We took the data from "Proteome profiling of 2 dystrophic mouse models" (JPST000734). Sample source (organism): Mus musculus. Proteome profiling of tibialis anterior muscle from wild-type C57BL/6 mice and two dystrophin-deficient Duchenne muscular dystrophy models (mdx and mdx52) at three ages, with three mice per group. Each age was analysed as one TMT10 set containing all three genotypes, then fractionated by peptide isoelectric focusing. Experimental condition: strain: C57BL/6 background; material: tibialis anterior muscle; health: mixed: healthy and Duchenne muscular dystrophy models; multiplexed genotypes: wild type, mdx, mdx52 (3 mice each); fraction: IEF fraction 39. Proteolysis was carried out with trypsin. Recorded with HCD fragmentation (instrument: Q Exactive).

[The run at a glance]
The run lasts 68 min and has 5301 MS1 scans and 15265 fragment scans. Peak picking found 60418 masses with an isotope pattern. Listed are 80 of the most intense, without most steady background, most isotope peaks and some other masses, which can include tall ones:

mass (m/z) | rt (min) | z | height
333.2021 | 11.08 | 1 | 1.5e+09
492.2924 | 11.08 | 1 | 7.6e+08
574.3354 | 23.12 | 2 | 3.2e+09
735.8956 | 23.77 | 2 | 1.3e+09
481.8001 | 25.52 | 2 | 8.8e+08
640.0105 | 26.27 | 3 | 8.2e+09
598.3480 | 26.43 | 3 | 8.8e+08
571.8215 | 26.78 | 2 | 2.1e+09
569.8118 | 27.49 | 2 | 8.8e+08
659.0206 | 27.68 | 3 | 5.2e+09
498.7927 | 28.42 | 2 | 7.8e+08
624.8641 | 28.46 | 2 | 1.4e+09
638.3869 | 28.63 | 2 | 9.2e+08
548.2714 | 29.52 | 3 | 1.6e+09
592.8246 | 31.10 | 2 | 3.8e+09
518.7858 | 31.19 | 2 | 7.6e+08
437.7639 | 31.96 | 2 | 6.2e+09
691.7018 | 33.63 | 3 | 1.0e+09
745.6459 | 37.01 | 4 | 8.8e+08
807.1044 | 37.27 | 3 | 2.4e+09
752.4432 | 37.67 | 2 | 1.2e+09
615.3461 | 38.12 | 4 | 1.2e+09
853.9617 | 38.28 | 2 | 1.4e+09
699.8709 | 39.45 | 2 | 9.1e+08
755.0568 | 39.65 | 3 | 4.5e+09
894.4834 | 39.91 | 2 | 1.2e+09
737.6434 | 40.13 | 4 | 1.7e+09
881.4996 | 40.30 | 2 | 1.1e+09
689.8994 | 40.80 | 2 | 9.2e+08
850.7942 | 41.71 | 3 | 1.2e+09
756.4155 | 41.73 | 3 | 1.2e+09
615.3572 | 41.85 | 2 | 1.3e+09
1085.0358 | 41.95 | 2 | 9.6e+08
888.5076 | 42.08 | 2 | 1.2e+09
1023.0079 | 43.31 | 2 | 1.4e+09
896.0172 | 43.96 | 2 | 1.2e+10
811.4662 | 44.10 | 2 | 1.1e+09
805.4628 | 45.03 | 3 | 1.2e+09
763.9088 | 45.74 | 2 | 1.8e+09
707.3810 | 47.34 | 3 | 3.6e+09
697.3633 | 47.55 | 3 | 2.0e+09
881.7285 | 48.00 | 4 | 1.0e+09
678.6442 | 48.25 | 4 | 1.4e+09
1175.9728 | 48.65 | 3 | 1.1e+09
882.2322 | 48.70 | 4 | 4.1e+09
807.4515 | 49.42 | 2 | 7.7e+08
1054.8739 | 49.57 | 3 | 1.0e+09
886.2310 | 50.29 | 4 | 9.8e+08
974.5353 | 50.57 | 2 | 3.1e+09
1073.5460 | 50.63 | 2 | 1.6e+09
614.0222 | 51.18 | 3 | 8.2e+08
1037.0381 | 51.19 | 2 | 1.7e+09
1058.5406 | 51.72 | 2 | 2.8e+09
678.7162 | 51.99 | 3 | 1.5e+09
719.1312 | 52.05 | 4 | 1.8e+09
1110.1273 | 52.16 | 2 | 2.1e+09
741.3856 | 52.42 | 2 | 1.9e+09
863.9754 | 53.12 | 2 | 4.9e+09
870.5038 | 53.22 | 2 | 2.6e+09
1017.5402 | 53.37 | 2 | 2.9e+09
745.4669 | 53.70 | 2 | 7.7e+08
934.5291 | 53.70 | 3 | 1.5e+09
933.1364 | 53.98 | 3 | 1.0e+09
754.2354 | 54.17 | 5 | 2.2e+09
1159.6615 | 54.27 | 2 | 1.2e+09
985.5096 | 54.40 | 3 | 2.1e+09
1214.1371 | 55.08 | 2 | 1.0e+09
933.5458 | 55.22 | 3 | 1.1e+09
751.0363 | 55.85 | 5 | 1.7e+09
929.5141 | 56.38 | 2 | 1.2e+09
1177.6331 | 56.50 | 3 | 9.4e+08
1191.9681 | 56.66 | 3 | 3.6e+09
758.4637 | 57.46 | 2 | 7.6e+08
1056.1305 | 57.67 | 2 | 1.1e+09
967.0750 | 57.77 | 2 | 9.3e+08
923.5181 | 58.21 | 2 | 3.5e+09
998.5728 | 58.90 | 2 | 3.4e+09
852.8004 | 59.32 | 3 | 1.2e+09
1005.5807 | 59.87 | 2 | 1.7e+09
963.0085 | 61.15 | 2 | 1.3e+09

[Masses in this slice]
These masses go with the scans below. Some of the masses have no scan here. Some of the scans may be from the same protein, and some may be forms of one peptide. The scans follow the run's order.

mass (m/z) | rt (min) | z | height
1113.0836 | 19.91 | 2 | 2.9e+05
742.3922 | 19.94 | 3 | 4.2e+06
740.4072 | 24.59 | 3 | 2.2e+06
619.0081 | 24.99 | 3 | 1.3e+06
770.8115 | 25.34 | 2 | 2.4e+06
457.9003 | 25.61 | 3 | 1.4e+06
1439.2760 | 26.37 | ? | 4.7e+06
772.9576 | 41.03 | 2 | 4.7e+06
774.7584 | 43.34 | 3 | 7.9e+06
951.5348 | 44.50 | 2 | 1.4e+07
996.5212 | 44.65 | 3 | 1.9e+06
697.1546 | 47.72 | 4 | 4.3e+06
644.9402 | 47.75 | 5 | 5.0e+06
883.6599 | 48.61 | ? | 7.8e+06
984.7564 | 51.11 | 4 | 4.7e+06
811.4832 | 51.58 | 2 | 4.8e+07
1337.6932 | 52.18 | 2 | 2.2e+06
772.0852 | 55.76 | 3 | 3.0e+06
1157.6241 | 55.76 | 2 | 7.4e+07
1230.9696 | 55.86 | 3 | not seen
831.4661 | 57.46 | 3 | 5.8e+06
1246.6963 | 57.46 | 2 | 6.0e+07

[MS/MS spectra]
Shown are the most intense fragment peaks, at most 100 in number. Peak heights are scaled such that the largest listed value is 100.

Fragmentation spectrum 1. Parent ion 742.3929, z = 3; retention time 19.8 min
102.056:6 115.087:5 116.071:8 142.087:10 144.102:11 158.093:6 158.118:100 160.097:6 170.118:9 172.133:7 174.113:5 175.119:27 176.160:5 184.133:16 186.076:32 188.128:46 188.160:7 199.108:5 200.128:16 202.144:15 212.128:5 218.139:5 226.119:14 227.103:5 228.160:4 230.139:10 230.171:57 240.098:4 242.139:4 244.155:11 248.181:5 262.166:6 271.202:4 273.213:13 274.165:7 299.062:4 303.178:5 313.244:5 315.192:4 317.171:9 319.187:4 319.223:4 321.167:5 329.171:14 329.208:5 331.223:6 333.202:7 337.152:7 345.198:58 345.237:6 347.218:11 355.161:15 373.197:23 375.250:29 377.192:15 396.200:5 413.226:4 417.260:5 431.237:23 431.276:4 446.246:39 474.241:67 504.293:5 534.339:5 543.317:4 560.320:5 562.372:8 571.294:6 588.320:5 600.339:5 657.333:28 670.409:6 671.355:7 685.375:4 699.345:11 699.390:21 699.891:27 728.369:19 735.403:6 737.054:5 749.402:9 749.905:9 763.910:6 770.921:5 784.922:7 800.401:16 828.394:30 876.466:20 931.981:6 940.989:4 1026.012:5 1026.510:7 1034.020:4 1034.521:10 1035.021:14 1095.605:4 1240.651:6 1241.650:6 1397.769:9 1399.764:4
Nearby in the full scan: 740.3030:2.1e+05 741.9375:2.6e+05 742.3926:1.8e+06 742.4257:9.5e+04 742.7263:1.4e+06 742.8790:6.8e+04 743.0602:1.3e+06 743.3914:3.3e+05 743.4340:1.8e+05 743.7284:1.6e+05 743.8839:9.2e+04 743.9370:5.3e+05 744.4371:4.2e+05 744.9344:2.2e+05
Proposed peptides:
* (+229.16)-DEPQEPTNK(+229.16)APEQQR | 0.99
From: Nucleoprotein TPR (Tpr, F6ZDS4)
Marked peaks:
ion	m/z
immonium E	102.056
y1-NH3	158.093
y1	175.119
cleaved tag	230.171
y2	303.178
y5(2+)	329.171
internal-EPQ-H2O	337.152
b1	345.198
internal-EPQ	355.161
y3-H2O	413.226
y3	431.237
a2	446.246
b2	474.241
y7(2+)	543.317
b3	571.294
y8(2+)	600.339
y5	657.333
internal-PTNK(+229.16)	670.409
a4	671.355
b4	699.345
y10(2+)	699.390
y10(2+)+i	699.891
y6	728.369
b9(2+)	749.402
b9(2+)+i	749.905
y11(2+)	763.910
b10(2+)	784.922
a5	800.401
b5	828.394
y13(2+)	876.466
y14-H2O(2+)	931.981
y14(2+)	940.989
y10	1397.769

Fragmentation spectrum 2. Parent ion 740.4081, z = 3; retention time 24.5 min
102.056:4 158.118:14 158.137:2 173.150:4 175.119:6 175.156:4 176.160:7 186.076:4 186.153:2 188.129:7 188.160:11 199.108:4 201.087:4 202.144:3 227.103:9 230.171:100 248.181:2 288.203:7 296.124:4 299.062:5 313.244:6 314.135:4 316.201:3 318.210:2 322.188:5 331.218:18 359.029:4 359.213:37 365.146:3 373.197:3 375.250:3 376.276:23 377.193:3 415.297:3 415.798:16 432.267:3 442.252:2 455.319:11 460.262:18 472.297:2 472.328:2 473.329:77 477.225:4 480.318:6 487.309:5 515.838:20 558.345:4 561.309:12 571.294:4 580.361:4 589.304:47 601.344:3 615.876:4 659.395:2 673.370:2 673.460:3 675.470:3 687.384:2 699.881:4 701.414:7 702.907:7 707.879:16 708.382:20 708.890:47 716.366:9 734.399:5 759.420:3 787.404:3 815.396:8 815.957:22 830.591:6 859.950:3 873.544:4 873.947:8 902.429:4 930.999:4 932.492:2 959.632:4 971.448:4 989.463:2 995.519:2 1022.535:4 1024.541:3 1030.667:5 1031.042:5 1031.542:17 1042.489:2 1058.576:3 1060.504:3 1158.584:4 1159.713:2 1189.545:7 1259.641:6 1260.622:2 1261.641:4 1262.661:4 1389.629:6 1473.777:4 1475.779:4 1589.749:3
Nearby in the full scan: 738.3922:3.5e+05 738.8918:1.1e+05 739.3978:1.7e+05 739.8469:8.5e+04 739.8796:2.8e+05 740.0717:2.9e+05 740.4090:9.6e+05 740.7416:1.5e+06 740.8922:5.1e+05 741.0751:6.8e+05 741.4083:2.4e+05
Proposed peptides:
* (+229.16)-ETEPESSAEAEK(+229.16)PK(+229.16) | 0.99
From: CCAAT/enhancer-binding protein zeta (Cebpz, P53569)
Marked peaks:
ion	m/z
immonium E	102.056
internal-EP-CO	199.108
internal-AE	201.087
internal-EP	227.103
cleaved tag	230.171
internal-PES-H2O	296.124
internal-PES	314.135
a1	331.218
b1	359.213
y1	376.276
y3(2+)	415.798
a2	432.267
b2-H2O	442.252
y2-H2O	455.319
b2	460.262
y2	473.329
y4(2+)	480.318
internal-EK(+229.16)	487.309
y5(2+)	515.838
internal-AEK(+229.16)	558.345
a3	561.309
b3-H2O	571.294
y6(2+)	580.361
b3	589.304
y7(2+)	615.876
y8(2+)	659.395
internal-EAEK(+229.16)	687.384
y9(2+)	702.907
precursor-H2O(3+)	734.399
a5	787.404
b5	815.396
y11(2+)	815.957
y3	830.591
b12(2+)	873.947
b6	902.429
y13(2+)	930.999
y4	959.632
b7-H2O	971.448
b7	989.463
y5	1030.667
b8-H2O	1042.489
b8	1060.504
y6	1159.713
b9	1189.545
b11	1389.629

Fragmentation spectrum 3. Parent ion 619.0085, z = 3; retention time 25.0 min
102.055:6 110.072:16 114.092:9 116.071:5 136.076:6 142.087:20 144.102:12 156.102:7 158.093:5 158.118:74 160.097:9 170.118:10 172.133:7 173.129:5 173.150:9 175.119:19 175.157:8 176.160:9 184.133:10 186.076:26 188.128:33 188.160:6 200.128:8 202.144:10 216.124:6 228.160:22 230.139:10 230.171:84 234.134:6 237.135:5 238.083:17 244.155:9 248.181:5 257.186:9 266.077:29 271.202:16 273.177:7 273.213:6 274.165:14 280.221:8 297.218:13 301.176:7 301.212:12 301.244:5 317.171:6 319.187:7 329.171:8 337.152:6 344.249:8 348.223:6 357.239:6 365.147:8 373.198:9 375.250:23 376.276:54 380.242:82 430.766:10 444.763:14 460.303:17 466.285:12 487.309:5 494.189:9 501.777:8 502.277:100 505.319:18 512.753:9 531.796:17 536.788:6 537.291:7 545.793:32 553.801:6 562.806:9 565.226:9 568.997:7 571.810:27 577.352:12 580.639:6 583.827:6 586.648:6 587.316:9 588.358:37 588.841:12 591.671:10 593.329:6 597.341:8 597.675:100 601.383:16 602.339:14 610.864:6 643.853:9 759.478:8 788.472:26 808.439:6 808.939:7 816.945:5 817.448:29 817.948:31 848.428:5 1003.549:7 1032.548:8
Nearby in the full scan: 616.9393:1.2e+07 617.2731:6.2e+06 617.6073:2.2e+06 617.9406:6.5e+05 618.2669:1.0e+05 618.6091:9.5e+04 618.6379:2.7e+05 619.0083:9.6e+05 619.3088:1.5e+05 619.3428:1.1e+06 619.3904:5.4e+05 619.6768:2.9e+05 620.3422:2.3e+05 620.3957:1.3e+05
Proposed peptides:
* (+229.16)-K(+229.16)GDEDSLM(+15.99)EK(+229.16) | 0.99
From: Dynamin-binding protein (Dnmbp, Q6TXD4)
Marked peaks:
ion	m/z
immonium E	102.055
cleaved tag	230.171
y2-H2O(2+)	244.155
y1	376.276
b3(2+)	380.242
b4(2+)	444.763
y2-H2O	487.309
b5(2+)	502.277
y2	505.319
b6-H2O(2+)	536.788
b6-H2O(2+)+i	537.291
b6(2+)	545.793
y3-CH4SO	588.358
b7-H2O(2+)	593.329
precursor-CH4SO(3+)	597.675
b7(2+)	602.339
b3	759.478
y5-CH4SO	788.472
b5	1003.549
y7-CH4SO	1032.548

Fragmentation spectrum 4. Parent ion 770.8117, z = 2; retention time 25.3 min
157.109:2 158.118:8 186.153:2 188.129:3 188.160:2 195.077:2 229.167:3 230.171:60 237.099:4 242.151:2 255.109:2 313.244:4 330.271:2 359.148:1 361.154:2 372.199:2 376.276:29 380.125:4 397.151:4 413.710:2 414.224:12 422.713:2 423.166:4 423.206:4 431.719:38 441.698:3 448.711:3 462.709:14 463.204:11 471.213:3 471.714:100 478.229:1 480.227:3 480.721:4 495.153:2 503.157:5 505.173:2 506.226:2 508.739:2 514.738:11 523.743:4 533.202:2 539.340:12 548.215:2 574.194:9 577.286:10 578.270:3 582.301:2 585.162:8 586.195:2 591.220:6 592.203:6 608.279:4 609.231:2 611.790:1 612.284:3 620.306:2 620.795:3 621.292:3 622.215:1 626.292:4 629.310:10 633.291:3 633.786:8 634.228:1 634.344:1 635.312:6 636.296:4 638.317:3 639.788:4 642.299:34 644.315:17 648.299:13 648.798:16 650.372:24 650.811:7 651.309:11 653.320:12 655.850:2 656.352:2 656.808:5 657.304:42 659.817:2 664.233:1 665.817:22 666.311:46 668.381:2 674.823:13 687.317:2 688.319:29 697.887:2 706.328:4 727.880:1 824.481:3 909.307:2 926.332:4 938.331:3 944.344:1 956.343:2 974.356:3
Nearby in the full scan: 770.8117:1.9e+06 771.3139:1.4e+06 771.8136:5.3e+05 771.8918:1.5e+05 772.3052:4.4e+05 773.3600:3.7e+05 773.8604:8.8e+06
Proposed peptides: no confident match

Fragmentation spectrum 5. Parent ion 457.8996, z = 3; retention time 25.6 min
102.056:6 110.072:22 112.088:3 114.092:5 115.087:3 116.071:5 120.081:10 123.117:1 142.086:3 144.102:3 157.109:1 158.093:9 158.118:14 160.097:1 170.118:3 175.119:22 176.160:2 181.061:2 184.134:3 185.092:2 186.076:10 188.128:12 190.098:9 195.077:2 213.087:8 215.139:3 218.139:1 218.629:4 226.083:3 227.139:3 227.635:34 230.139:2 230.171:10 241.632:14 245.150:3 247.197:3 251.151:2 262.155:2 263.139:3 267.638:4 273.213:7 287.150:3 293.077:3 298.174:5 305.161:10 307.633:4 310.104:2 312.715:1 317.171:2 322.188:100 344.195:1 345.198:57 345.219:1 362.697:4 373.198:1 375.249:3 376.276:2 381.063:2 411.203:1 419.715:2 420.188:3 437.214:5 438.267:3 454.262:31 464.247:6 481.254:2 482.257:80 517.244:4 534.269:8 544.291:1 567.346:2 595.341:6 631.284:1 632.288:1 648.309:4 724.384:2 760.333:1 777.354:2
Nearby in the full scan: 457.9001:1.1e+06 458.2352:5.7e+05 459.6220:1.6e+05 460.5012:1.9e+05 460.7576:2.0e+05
Proposed peptides:
* (+229.16)-DHLENPDFR | 0.99
From: 1-phosphatidylinositol 4,5-bisphosphate phosphodiesterase gamma-2 (Plcg2, Q8CIH5)
Marked peaks:
ion	m/z
immonium E	102.056
immonium H	110.072
immonium R-NH3	112.088
immonium F	120.081
y1-H2O	157.109
y1-NH3	158.093
y1	175.119
internal-PD-CO	185.092
internal-PD	213.087
cleaved tag	230.171
b2(2+)	241.632
internal-HL	251.151
y4(2+)	267.638
b3(2+)	298.174
y2-NH3	305.161
y2	322.188
b1	345.198
b4(2+)	362.697
b5-NH3(2+)	411.203
b5(2+)	419.715
y3-NH3	420.188
y3	437.214
a2	454.262
b2-H2O	464.247
b2	482.257
y4-NH3	517.244
y4	534.269
a3	567.346
b3	595.341
y5-NH3	631.284
y5	648.309
b4	724.384
y6-NH3	760.333
y6	777.354

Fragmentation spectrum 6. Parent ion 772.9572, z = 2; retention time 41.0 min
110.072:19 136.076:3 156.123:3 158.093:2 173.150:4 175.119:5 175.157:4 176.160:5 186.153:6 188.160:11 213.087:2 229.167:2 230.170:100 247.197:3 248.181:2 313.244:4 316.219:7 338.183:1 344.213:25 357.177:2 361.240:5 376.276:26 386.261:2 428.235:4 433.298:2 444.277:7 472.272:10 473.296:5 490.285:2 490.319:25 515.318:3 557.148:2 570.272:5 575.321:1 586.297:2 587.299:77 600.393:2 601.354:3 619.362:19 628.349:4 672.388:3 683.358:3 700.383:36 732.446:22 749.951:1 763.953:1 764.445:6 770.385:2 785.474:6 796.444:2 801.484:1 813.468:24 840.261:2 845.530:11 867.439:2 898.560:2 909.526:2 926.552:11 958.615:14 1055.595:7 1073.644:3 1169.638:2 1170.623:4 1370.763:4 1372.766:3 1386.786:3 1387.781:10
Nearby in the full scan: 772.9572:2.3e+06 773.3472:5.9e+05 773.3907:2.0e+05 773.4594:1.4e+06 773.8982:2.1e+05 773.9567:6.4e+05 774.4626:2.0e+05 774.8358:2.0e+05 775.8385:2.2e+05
Proposed peptides:
* (+229.16)-NQDLILENK(+229.16) | 0.99
From: Transport and Golgi organization protein 1 homolog (Mia3, Q8BI84)
Marked peaks:
ion	m/z
cleaved tag	230.170
a1	316.219
b1	344.213
internal-QDL	357.177
y1	376.276
a2	444.277
b2	472.272
y2-NH3	473.296
y2	490.319
b3-NH3	570.272
b3	587.299
y8(2+)	601.354
y3	619.362
a4	672.388
b4-NH3	683.358
b4	700.383
y4	732.446
precursor-H2O(2+)	763.953
precursor-NH3(2+)	764.445
a5	785.474
b5-NH3	796.444
b5	813.468
y5	845.530
a6	898.560
b6-NH3	909.526
b6	926.552
y6	958.615
b7	1055.595
y7	1073.644
b8	1169.638

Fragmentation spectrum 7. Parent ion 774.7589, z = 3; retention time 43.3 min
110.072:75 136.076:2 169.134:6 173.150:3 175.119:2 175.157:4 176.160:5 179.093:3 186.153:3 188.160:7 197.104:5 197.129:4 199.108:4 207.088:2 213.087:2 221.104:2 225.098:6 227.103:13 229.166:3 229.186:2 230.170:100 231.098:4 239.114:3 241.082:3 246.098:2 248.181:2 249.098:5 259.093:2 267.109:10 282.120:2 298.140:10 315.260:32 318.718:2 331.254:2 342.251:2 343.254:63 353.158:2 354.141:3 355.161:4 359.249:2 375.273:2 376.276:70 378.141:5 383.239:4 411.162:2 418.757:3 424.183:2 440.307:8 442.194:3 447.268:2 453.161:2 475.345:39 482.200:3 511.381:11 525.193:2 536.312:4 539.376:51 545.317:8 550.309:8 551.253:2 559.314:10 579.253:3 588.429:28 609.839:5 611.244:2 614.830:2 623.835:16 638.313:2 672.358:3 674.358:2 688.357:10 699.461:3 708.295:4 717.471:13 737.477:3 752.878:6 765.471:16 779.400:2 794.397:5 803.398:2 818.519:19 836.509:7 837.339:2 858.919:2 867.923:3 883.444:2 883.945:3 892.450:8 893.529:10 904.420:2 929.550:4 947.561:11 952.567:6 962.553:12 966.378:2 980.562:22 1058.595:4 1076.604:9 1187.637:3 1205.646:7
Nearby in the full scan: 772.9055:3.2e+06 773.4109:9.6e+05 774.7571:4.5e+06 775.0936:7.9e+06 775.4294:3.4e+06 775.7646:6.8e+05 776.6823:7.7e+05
Proposed peptides:
* (+229.16)-LPVPEAGSHEEETELVK(+229.16) | 0.99
From: Torsin-1A-interacting protein 2 (Tor1aip2, Q8BYU6)
Marked peaks:
ion	m/z
immonium H	110.072
internal-PV-CO	169.134
internal-SH-CO	197.104
internal-PV	197.129
internal-PE-CO	199.108
internal-SH-H2O	207.088
internal-ET-H2O	213.087
internal-SH	225.098
internal-PE	227.103
cleaved tag	230.170
internal-ET	231.098
internal-HE-CO	239.114
internal-EE-H2O	241.082
internal-HE-H2O	249.098
internal-EE	259.093
internal-HE	267.109
internal-GSH	282.120
internal-PEA	298.140
a1	315.260
b1	343.254
internal-AGSH	353.158
internal-SHE	354.141
internal-PEAG	355.161
y1-NH3	359.249
y1	376.276
internal-GSHE	411.162
b2	440.307
internal-PEAGS	442.194
y2	475.345
a3	511.381
internal-HEEE	525.193
b3	539.376
b9-H2O(2+)	550.309
b9(2+)	559.314
internal-PEAGSH	579.253
y3	588.429
b10-H2O(2+)	614.830
b10(2+)	623.835
b11(2+)	688.357
y4-H2O	699.461
y4	717.471
a5	737.477
b12(2+)	752.878
b5	765.471
y12(2+)	779.400
b13-H2O(2+)	794.397
b13(2+)	803.398
y5	818.519
b6	836.509
b14-H2O(2+)	858.919
b14(2+)	867.923
y14-H2O(2+)	883.444
y14-NH3(2+)	883.945
y14(2+)	892.450
b7	893.529
y6-H2O	929.550
y6	947.561
a8	952.567
b8-H2O	962.553
b8	980.562
y7-H2O	1058.595
y7	1076.604
y8-H2O	1187.637
y8	1205.646

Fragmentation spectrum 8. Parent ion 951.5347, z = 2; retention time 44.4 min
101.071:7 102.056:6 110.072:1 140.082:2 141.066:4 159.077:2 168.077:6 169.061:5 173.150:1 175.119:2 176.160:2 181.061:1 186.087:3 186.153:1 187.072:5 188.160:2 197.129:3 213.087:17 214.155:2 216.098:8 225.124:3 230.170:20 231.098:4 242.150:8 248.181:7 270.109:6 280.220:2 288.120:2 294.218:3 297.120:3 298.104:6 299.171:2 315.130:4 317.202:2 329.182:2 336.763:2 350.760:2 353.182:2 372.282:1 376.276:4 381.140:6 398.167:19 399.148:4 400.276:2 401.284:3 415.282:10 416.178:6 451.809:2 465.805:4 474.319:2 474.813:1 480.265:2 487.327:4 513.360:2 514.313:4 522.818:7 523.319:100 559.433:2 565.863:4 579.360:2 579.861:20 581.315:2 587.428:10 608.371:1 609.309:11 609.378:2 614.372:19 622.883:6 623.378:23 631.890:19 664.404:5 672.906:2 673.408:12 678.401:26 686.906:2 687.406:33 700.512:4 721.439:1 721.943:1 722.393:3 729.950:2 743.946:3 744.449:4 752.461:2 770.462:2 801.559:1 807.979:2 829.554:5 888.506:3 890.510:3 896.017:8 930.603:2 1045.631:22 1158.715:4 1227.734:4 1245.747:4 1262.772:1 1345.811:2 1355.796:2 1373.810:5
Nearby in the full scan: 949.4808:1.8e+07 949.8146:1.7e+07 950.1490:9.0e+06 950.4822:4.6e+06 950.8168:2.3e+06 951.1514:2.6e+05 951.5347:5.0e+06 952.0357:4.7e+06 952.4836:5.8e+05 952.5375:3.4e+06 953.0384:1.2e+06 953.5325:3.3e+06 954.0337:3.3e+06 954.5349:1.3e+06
Proposed peptides: no confident match

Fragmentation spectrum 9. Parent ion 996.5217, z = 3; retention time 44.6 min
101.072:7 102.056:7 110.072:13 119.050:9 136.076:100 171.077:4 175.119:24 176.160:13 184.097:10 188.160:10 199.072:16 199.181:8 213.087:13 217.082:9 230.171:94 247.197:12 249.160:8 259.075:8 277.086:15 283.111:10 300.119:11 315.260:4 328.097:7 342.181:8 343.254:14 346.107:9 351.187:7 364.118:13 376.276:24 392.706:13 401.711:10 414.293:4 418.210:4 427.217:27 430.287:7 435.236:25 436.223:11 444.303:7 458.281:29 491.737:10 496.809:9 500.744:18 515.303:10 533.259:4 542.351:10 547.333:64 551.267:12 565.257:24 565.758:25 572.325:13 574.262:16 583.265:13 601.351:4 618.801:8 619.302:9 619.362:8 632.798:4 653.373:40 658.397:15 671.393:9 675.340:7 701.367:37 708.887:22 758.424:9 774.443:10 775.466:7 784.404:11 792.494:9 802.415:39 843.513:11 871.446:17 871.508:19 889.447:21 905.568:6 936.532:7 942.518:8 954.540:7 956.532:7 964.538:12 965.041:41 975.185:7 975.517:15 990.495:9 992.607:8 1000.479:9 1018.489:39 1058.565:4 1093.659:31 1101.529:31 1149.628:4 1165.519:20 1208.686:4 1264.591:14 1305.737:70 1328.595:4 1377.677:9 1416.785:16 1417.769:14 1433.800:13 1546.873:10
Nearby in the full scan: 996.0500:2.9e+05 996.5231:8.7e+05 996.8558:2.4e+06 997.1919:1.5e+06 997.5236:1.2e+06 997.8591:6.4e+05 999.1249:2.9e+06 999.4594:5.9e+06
Proposed peptides:
* (+229.16)-K(+100.02)GGETSEM(+15.99)YLIQPDTSIK(+229.16)PYR | 0.90
From: Fibrinogen beta chain (Fgb, Q8K0E8)
Marked peaks:
ion	m/z
immonium Q	101.072
immonium E	102.056
immonium Y	136.076
y1	175.119
internal-SE-H2O	199.072
internal-PD	213.087
internal-SE	217.082
cleaved tag	230.171
internal-EM(+15.99)-H2O	259.075
internal-EM(+15.99)	277.086
b4-H2O(2+)	342.181
internal-SEM(+15.99)-H2O	346.107
b4(2+)	351.187
internal-SEM(+15.99)	364.118
b5-H2O(2+)	392.706
b5(2+)	401.711
y3-NH3	418.210
a1	430.287
y3	435.236
b6-H2O(2+)	436.223
b1	458.281
y6(2+)	496.809
b7-H2O(2+)	500.744
b2	515.303
y7(2+)	547.333
b3	572.325
b8-H2O(2+)	574.262
b8(2+)	583.265
y9(2+)	653.373
b4	701.367
y10-NH3(2+)	708.887
y4-NH3	775.466
b5-H2O	784.404
y4	792.494
b5	802.415
internal-PDTSIK(+229.16)	871.508
b6	889.447
precursor-CH4SO(3+)	975.185
precursor-CH4SO(3+)+i	975.517
a7	990.495
y6	992.607
b7-H2O	1000.479
b7	1018.489
y7	1093.659
b8-CH4SO	1101.529
b8	1165.519
y8	1208.686
b9-CH4SO	1264.591
y9	1305.737
b9	1328.595
b10-CH4SO	1377.677
y10	1433.800
y11	1546.873

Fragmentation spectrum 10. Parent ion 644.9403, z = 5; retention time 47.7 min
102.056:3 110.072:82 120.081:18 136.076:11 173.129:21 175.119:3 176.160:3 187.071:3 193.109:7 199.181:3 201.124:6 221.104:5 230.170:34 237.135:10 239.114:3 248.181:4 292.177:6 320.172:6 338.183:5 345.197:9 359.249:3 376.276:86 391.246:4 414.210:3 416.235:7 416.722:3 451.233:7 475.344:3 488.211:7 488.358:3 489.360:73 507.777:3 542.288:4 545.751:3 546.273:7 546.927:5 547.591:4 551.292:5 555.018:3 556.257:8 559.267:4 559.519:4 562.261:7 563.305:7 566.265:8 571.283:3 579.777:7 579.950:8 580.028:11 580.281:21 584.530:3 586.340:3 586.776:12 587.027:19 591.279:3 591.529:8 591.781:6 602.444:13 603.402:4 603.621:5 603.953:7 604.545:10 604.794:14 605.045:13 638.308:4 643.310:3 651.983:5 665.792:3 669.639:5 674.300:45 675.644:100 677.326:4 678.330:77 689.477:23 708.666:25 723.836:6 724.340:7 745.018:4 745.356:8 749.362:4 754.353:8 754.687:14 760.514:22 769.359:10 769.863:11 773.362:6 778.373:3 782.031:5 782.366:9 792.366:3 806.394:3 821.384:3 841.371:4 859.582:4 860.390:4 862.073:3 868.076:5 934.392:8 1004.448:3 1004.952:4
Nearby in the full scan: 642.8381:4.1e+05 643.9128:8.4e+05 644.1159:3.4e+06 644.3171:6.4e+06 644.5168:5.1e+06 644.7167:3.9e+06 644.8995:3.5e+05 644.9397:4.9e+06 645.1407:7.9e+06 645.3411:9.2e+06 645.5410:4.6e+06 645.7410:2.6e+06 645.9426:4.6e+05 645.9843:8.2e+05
Proposed peptides:
* (+229.16)-DAFDAGERPSFDRDTDVHTVASLLK(+229.16) | 0.99
From: Rho GTPase-activating protein 25 (Arhgap25, Q8BYW1)
Marked peaks:
ion	m/z
immonium E	102.056
immonium H	110.072
immonium F	120.081
internal-TV-CO	173.129
internal-DA	187.071
internal-TV	201.124
internal-HT-H2O	221.104
cleaved tag	230.170
internal-VH	237.135
internal-HT	239.114
internal-VHT-H2O	320.172
internal-VHT	338.183
b1	345.197
y1-NH3	359.249
y1	376.276
internal-AGER	414.210
b2	416.235
internal-DRDT	488.211
y2	489.360
b8(2+)	546.273
b3	563.305
y3	602.444
b14(3+)	603.621
b14(3+)+i	603.953
b10(2+)	638.308
b16(3+)	675.644
b4	678.330
y4	689.477
b17(3+)	708.666
b5	749.362
b18(3+)	754.353
b18(3+)+i	754.687
y5	760.514
b12(2+)	769.359
b12(2+)+i	769.863
b6	806.394
y6	859.582
b16-NH3(2+)	1004.448
b16-NH3(2+)+i	1004.952

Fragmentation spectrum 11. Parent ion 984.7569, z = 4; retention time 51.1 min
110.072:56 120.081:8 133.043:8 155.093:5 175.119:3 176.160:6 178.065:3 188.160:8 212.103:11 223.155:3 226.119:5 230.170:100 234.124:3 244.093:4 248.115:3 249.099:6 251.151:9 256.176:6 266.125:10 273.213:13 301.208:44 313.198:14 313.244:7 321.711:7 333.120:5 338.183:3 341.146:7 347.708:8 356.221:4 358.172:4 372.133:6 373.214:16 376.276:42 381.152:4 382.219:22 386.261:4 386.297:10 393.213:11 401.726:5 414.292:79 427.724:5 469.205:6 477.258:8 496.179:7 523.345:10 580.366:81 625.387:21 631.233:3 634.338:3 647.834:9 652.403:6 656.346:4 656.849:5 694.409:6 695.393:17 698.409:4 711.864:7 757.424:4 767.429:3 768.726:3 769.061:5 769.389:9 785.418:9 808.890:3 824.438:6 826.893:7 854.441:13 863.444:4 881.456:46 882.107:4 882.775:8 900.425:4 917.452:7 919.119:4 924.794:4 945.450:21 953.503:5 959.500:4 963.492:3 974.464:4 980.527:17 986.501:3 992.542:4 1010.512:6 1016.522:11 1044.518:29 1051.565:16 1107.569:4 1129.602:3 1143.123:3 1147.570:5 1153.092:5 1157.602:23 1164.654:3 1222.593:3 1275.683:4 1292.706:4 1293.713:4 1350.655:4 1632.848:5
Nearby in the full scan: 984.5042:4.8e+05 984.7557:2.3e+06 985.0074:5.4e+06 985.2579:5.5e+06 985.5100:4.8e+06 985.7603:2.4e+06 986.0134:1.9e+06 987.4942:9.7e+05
Proposed peptides:
* (+229.16)-ALPNC(+57.02)C(+57.02)VIHQDDFFK(+229.16)PQDQIAVGEDGFK(+229.16) | 0.99
From: Nicotinamide riboside kinase 2 (Nmrk2, Q9D7C9)
Marked peaks:
ion	m/z
immonium H	110.072
immonium F	120.081
immonium C(cam)	133.043
internal-PN	212.103
internal-IH-CO	223.155
internal-PQ	226.119
cleaved tag	230.170
internal-QD	244.093
internal-IH	251.151
internal-HQ	266.125
a1	273.213
b1	301.208
internal-PQD	341.146
internal-PNC(+57.02)	372.133
y1	376.276
internal-HQD	381.152
a2	386.297
b2	414.292
internal-PQDQ	469.205
internal-HQDD	496.179
y2	523.345
y3	580.366
b4	625.387
internal-PNC(+57.02)C(+57.02)V	631.233
b9(2+)	647.834
internal-FFK(+229.16)	652.403
y4	695.393
internal-K(+229.16)PQD	698.409
b10(2+)	711.864
a5	757.424
internal-DFFK(+229.16)	767.429
b15(3+)	768.726
b15(3+)+i	769.061
b15(3+)+2i	769.389
b5	785.418
y5	824.438
b12(2+)	826.893
y6-H2O	863.444
y6	881.456
b18(3+)	882.107
b13(2+)	900.425
a6	917.452
b19(3+)	924.794
b6	945.450
y7-NH3	963.492
y7	980.527
a7	1016.522
b7	1044.518
y8	1051.565
a8	1129.602
b8	1157.602
y9	1164.654
y10-NH3	1275.683
y10	1292.706
y10+i	1293.713
y13	1632.848

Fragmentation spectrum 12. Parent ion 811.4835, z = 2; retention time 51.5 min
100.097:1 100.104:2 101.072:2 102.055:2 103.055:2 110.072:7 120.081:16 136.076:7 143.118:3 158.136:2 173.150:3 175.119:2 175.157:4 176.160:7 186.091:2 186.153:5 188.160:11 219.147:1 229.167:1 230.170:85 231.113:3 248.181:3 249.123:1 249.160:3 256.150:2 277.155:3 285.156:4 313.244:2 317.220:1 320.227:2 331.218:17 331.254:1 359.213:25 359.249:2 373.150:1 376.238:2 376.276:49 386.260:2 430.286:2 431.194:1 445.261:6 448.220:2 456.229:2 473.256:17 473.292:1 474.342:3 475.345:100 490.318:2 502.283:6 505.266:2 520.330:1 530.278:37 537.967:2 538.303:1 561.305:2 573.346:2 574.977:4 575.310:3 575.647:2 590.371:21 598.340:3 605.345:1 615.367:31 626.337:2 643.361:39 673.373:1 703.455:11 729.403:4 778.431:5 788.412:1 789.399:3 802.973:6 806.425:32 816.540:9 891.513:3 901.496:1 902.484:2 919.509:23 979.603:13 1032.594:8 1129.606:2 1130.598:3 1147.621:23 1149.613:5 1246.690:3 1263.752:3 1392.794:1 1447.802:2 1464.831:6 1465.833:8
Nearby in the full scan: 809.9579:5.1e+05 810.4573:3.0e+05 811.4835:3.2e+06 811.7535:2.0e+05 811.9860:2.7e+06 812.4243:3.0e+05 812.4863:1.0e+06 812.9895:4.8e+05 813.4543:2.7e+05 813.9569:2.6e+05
Proposed peptides:
* (+229.16)-ENGIYLIDVK(+229.16) | 0.99
From: Filamin-A (Flna, Q8BTM8)
Marked peaks:
ion	m/z
immonium E	102.055
immonium Y	136.076
cleaved tag	230.170
internal-IY-CO	249.160
internal-IY	277.155
internal-NGI	285.156
a1	331.218
b1	359.213
y1-NH3	359.249
y1	376.276
a2	445.261
internal-NGIY	448.220
b2-NH3	456.229
b2	473.256
y2	475.345
a3	502.283
internal-YLID	505.266
b3	530.278
y3-NH3	573.346
y3	590.371
a4	615.367
b4-NH3	626.337
b4	643.361
y4	703.455
a5	778.431
b5-H2O	788.412
b5-NH3	789.399
precursor-NH3(2+)	802.973
b5	806.425
y5	816.540
a6	891.513
b6-H2O	901.496
b6-NH3	902.484
b6	919.509
y6	979.603
b7	1032.594
b8-H2O	1129.606
b8-NH3	1130.598
b8	1147.621
b9	1246.690
y9	1263.752

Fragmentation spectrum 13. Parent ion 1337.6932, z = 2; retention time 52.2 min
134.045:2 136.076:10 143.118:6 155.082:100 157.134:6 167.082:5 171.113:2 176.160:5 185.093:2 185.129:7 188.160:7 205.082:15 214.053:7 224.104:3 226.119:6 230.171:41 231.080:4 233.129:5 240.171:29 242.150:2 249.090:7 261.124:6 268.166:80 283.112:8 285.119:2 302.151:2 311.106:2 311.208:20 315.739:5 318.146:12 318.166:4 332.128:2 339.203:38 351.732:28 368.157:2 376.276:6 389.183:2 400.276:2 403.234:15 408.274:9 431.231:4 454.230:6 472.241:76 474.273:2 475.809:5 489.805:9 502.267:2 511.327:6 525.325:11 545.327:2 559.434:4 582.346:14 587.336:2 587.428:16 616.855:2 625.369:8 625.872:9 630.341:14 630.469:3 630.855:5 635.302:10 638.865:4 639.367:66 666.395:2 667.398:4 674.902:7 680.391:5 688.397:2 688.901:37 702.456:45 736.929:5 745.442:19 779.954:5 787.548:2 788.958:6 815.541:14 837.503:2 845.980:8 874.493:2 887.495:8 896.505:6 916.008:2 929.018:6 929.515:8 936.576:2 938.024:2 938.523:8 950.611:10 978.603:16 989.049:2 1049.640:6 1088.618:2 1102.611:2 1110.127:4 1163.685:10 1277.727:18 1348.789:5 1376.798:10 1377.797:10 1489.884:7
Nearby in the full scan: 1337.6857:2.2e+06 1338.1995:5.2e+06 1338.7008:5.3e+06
Proposed peptides:
* (+229.16)-K(+229.16)DLYANNVLSGGTTM(+15.99)YPGIAD | 0.99
From: Actin, aortic smooth muscle (Acta2, P62737) (or a close relative)
Marked peaks:
ion	m/z
y1	134.045
immonium Y	136.076
y2	205.082
cleaved tag	230.171
internal-GIA	242.150
internal-PGI	268.166
internal-YPG	318.146
y3	318.166
internal-PGIA	339.203
internal-YPGI	431.231
y5-H2O	454.230
y5	472.241
a1	559.434
b1	587.428
y6	635.302
b2	702.456
b10-H2O(2+)	779.954
a3	787.548
b10(2+)	788.958
b3	815.541
b12(2+)	845.980
b13-H2O(2+)	887.495
b13(2+)	896.505
b14-H2O(2+)	938.024
b14-NH3(2+)	938.523
a4	950.611
b4	978.603
b5	1049.640
b6	1163.685
b7	1277.727
b8	1376.798
b8+i	1377.797
b9	1489.884

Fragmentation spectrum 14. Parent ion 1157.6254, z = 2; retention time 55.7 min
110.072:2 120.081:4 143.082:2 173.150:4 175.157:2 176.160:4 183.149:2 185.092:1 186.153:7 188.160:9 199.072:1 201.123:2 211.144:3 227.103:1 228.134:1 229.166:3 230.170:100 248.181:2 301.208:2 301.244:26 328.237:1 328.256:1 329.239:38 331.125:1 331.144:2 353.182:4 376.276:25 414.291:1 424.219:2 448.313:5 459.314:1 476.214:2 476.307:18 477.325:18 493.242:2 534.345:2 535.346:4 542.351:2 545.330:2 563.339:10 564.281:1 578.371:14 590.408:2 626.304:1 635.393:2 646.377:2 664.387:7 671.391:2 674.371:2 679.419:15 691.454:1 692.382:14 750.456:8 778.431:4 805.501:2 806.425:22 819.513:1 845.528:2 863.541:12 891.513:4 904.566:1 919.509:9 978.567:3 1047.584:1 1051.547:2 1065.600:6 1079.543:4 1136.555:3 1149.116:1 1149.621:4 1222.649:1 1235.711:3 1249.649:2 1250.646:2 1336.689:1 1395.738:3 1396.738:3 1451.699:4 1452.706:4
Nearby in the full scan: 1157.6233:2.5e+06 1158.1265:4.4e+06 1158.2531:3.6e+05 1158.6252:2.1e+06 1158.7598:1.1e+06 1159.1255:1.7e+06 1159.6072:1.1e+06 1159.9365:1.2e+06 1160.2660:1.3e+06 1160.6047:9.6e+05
Proposed peptides:
* (+229.16)-VFSENLC(+57.02)GLSDLATTTK(+229.16) | 0.99
From: Myosin-binding protein H (Mybph, P70402)
Marked peaks:
ion	m/z
immonium F	120.081
internal-LS	201.123
internal-NL	228.134
cleaved tag	230.170
a1	301.244
b1	329.239
internal-SEN	331.125
internal-LC(+57.02)G	331.144
y1	376.276
a2	448.313
y2-H2O	459.314
b2	476.307
y2	477.325
a3	535.346
b3-H2O	545.330
b3	563.339
y3	578.371
a4	664.387
b4-H2O	674.371
y4	679.419
b4	692.382
y5	750.456
a5	778.431
b5	806.425
y6-H2O	845.528
y6	863.541
a6	891.513
b6	919.509
y7	978.567
y8-H2O	1047.584
a7	1051.547
y8	1065.600
b7	1079.543
b8	1136.555
precursor-NH3(2+)	1149.116
y10	1235.711
b9	1249.649
b9+i	1250.646
b10	1336.689
y11	1395.738
y11+i	1396.738
b11	1451.699
b11+i	1452.706

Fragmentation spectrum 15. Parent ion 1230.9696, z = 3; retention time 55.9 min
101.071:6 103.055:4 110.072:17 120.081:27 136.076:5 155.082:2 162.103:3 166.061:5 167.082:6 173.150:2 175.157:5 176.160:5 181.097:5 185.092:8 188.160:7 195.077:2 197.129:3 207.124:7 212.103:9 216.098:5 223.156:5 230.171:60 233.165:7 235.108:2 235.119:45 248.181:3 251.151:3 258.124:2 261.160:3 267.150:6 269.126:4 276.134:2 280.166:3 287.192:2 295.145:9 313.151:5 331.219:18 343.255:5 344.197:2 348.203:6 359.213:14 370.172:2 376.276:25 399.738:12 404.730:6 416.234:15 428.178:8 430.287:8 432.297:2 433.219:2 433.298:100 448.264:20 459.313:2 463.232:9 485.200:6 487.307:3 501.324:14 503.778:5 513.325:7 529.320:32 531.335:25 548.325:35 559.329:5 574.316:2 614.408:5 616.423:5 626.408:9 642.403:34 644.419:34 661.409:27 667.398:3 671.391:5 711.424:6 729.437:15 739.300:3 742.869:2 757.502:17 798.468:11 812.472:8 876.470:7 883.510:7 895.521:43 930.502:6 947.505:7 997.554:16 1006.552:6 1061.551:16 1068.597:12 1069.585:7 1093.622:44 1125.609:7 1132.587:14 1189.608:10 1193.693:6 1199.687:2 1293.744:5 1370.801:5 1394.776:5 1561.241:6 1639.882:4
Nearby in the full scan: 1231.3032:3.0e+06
Proposed peptides:
* (+229.16)-EGLLSM(+15.99)ANAGPNTN(+0.98)GSQFFITTVPTPHLDGK(+229.16) via the M+1 peak | 0.70
* (+229.16)-EGLLSM(+15.99)ANAGPN(+0.98)TNGSQFFITTVPTPHLDGK(+229.16) via the M+1 peak | 0.10
From: Peptidyl-prolyl cis-trans isomerase D (Ppid, Q9CR16)
Marked peaks (top candidate):
ion	m/z
immonium Q	101.071
immonium H	110.072
immonium F	120.081
internal-GP	155.082
internal-VP	197.129
internal-PH-CO	207.124
internal-PN	212.103
internal-NT	216.098
internal-HL-CO	223.156
cleaved tag	230.171
internal-FI-CO	233.165
internal-PH	235.119
internal-HL	251.151
internal-FI	261.160
internal-FF-CO	267.150
internal-GPN	269.126
internal-QF	276.134
internal-FF	295.145
internal-PNT	313.151
a1	331.219
internal-PHL	348.203
b1	359.213
internal-GPNT	370.172
y1	376.276
y5(2+)	399.738
b2	416.234
internal-PNTN(+0.98)	428.178
internal-PTPH	433.219
y2	433.298
y6(2+)	448.264
internal-PHLD	463.232
internal-PNTN(+0.98)G	485.200
a3	501.324
b3	529.320
y3	548.325
a4	614.408
b4	642.403
y4	661.409
b5-H2O	711.424
b5	729.437
y5	798.468
b6-CH4SO	812.472
b6	876.470
b7-CH4SO	883.510
y6	895.521
b7	947.505
b8-CH4SO	997.554
b8	1061.551
y8	1093.622
b10-CH4SO	1125.609
b9	1132.587
b10	1189.608
y10	1293.744
y11	1394.776

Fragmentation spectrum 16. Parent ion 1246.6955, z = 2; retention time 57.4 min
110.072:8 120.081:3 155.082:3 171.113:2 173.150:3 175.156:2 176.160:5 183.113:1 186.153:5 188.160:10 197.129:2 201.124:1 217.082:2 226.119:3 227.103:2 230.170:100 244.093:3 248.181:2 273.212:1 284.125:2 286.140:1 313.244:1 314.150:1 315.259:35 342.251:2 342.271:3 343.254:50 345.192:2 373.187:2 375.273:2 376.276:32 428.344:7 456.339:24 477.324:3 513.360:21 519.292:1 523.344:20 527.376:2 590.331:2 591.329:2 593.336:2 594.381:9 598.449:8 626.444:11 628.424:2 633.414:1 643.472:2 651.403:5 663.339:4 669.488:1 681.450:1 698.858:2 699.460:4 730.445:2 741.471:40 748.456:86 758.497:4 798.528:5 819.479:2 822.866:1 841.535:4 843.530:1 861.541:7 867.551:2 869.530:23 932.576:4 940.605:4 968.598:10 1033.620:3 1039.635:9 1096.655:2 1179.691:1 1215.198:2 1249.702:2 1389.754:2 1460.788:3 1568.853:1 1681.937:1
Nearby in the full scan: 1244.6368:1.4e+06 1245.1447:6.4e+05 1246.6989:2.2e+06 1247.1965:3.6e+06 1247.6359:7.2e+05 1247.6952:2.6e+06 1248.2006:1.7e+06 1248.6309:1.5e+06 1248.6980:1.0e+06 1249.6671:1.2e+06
Proposed peptides:
* (+229.16)-IIGLDQVAGM(+15.99)SETALPGAFK(+229.16) | 0.99
From: Myosin-9 (Myh9, Q8VDD5)
Marked peaks:
ion	m/z
immonium F	120.081
internal-PG	155.082
internal-IG	171.113
internal-SE	217.082
internal-PGA	226.119
cleaved tag	230.170
internal-DQ	244.093
internal-GLD	286.140
a1	315.259
b1	343.254
internal-PGAF	373.187
y1	376.276
a2	428.344
b2	456.339
b3	513.360
y2	523.344
y3	594.381
a4	598.449
b4	626.444
y4	651.403
b5	741.471
y5	748.456
a6	841.535
y6	861.541
b6	869.530
y7	932.576
a7	940.605
b7	968.598
y8	1033.620
b8	1039.635
b9	1096.655
b10-CH4SO	1179.691
y10	1249.702
y12-CH4SO	1389.754
y13-CH4SO	1460.788

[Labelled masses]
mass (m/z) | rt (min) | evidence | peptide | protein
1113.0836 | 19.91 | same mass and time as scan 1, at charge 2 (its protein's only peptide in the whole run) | (+229.16)-DEPQEPTNK(+229.16)APEQQR | Tpr (rests on one peptide)
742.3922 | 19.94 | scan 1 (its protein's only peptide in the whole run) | (+229.16)-DEPQEPTNK(+229.16)APEQQR | Tpr (rests on one peptide)
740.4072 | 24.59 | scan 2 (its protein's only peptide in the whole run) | (+229.16)-ETEPESSAEAEK(+229.16)PK(+229.16) | Cebpz (rests on one peptide)
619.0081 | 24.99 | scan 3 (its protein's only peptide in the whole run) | (+229.16)-K(+229.16)GDEDSLM(+15.99)EK(+229.16) | Dnmbp (rests on one peptide)
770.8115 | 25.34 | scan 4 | unknown | -
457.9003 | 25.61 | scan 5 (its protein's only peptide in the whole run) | (+229.16)-DHLENPDFR | Plcg2 (rests on one peptide)
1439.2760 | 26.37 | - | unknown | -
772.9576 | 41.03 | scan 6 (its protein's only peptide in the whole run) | (+229.16)-NQDLILENK(+229.16) | Mia3 (rests on one peptide)
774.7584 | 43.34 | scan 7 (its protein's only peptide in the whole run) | (+229.16)-LPVPEAGSHEEETELVK(+229.16) | Tor1aip2 (rests on one peptide)
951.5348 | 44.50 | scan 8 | unknown | -
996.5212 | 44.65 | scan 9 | (+229.16)-K(+100.02)GGETSEM(+15.99)YLIQPDTSIK(+229.16)PYR | Fgb
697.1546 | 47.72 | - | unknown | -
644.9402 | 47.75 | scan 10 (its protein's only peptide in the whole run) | (+229.16)-DAFDAGERPSFDRDTDVHTVASLLK(+229.16) | Arhgap25 (rests on one peptide)
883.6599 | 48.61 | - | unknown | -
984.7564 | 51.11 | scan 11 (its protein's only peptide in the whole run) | (+229.16)-ALPNC(+57.02)C(+57.02)VIHQDDFFK(+229.16)PQDQIAVGEDGFK(+229.16) | Nmrk2 (rests on one peptide)
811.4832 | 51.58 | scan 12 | (+229.16)-ENGIYLIDVK(+229.16) | Flna
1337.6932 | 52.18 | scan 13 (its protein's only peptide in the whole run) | (+229.16)-K(+229.16)DLYANNVLSGGTTM(+15.99)YPGIAD | Acta2 (or a close relative) (rests on one peptide)
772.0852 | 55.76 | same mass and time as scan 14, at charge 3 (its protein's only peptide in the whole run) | (+229.16)-VFSENLC(+57.02)GLSDLATTTK(+229.16) | Mybph (rests on one peptide)
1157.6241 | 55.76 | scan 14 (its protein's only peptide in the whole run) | (+229.16)-VFSENLC(+57.02)GLSDLATTTK(+229.16) | Mybph (rests on one peptide)
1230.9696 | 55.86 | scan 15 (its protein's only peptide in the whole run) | (+229.16)-EGLLSM(+15.99)ANAGPNTN(+0.98)GSQFFITTVPTPHLDGK(+229.16) via the M+1 peak (uncertain) | Ppid (rests on one peptide)
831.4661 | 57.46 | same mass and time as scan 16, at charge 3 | (+229.16)-IIGLDQVAGM(+15.99)SETALPGAFK(+229.16) | Myh9
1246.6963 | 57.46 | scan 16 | (+229.16)-IIGLDQVAGM(+15.99)SETALPGAFK(+229.16) | Myh9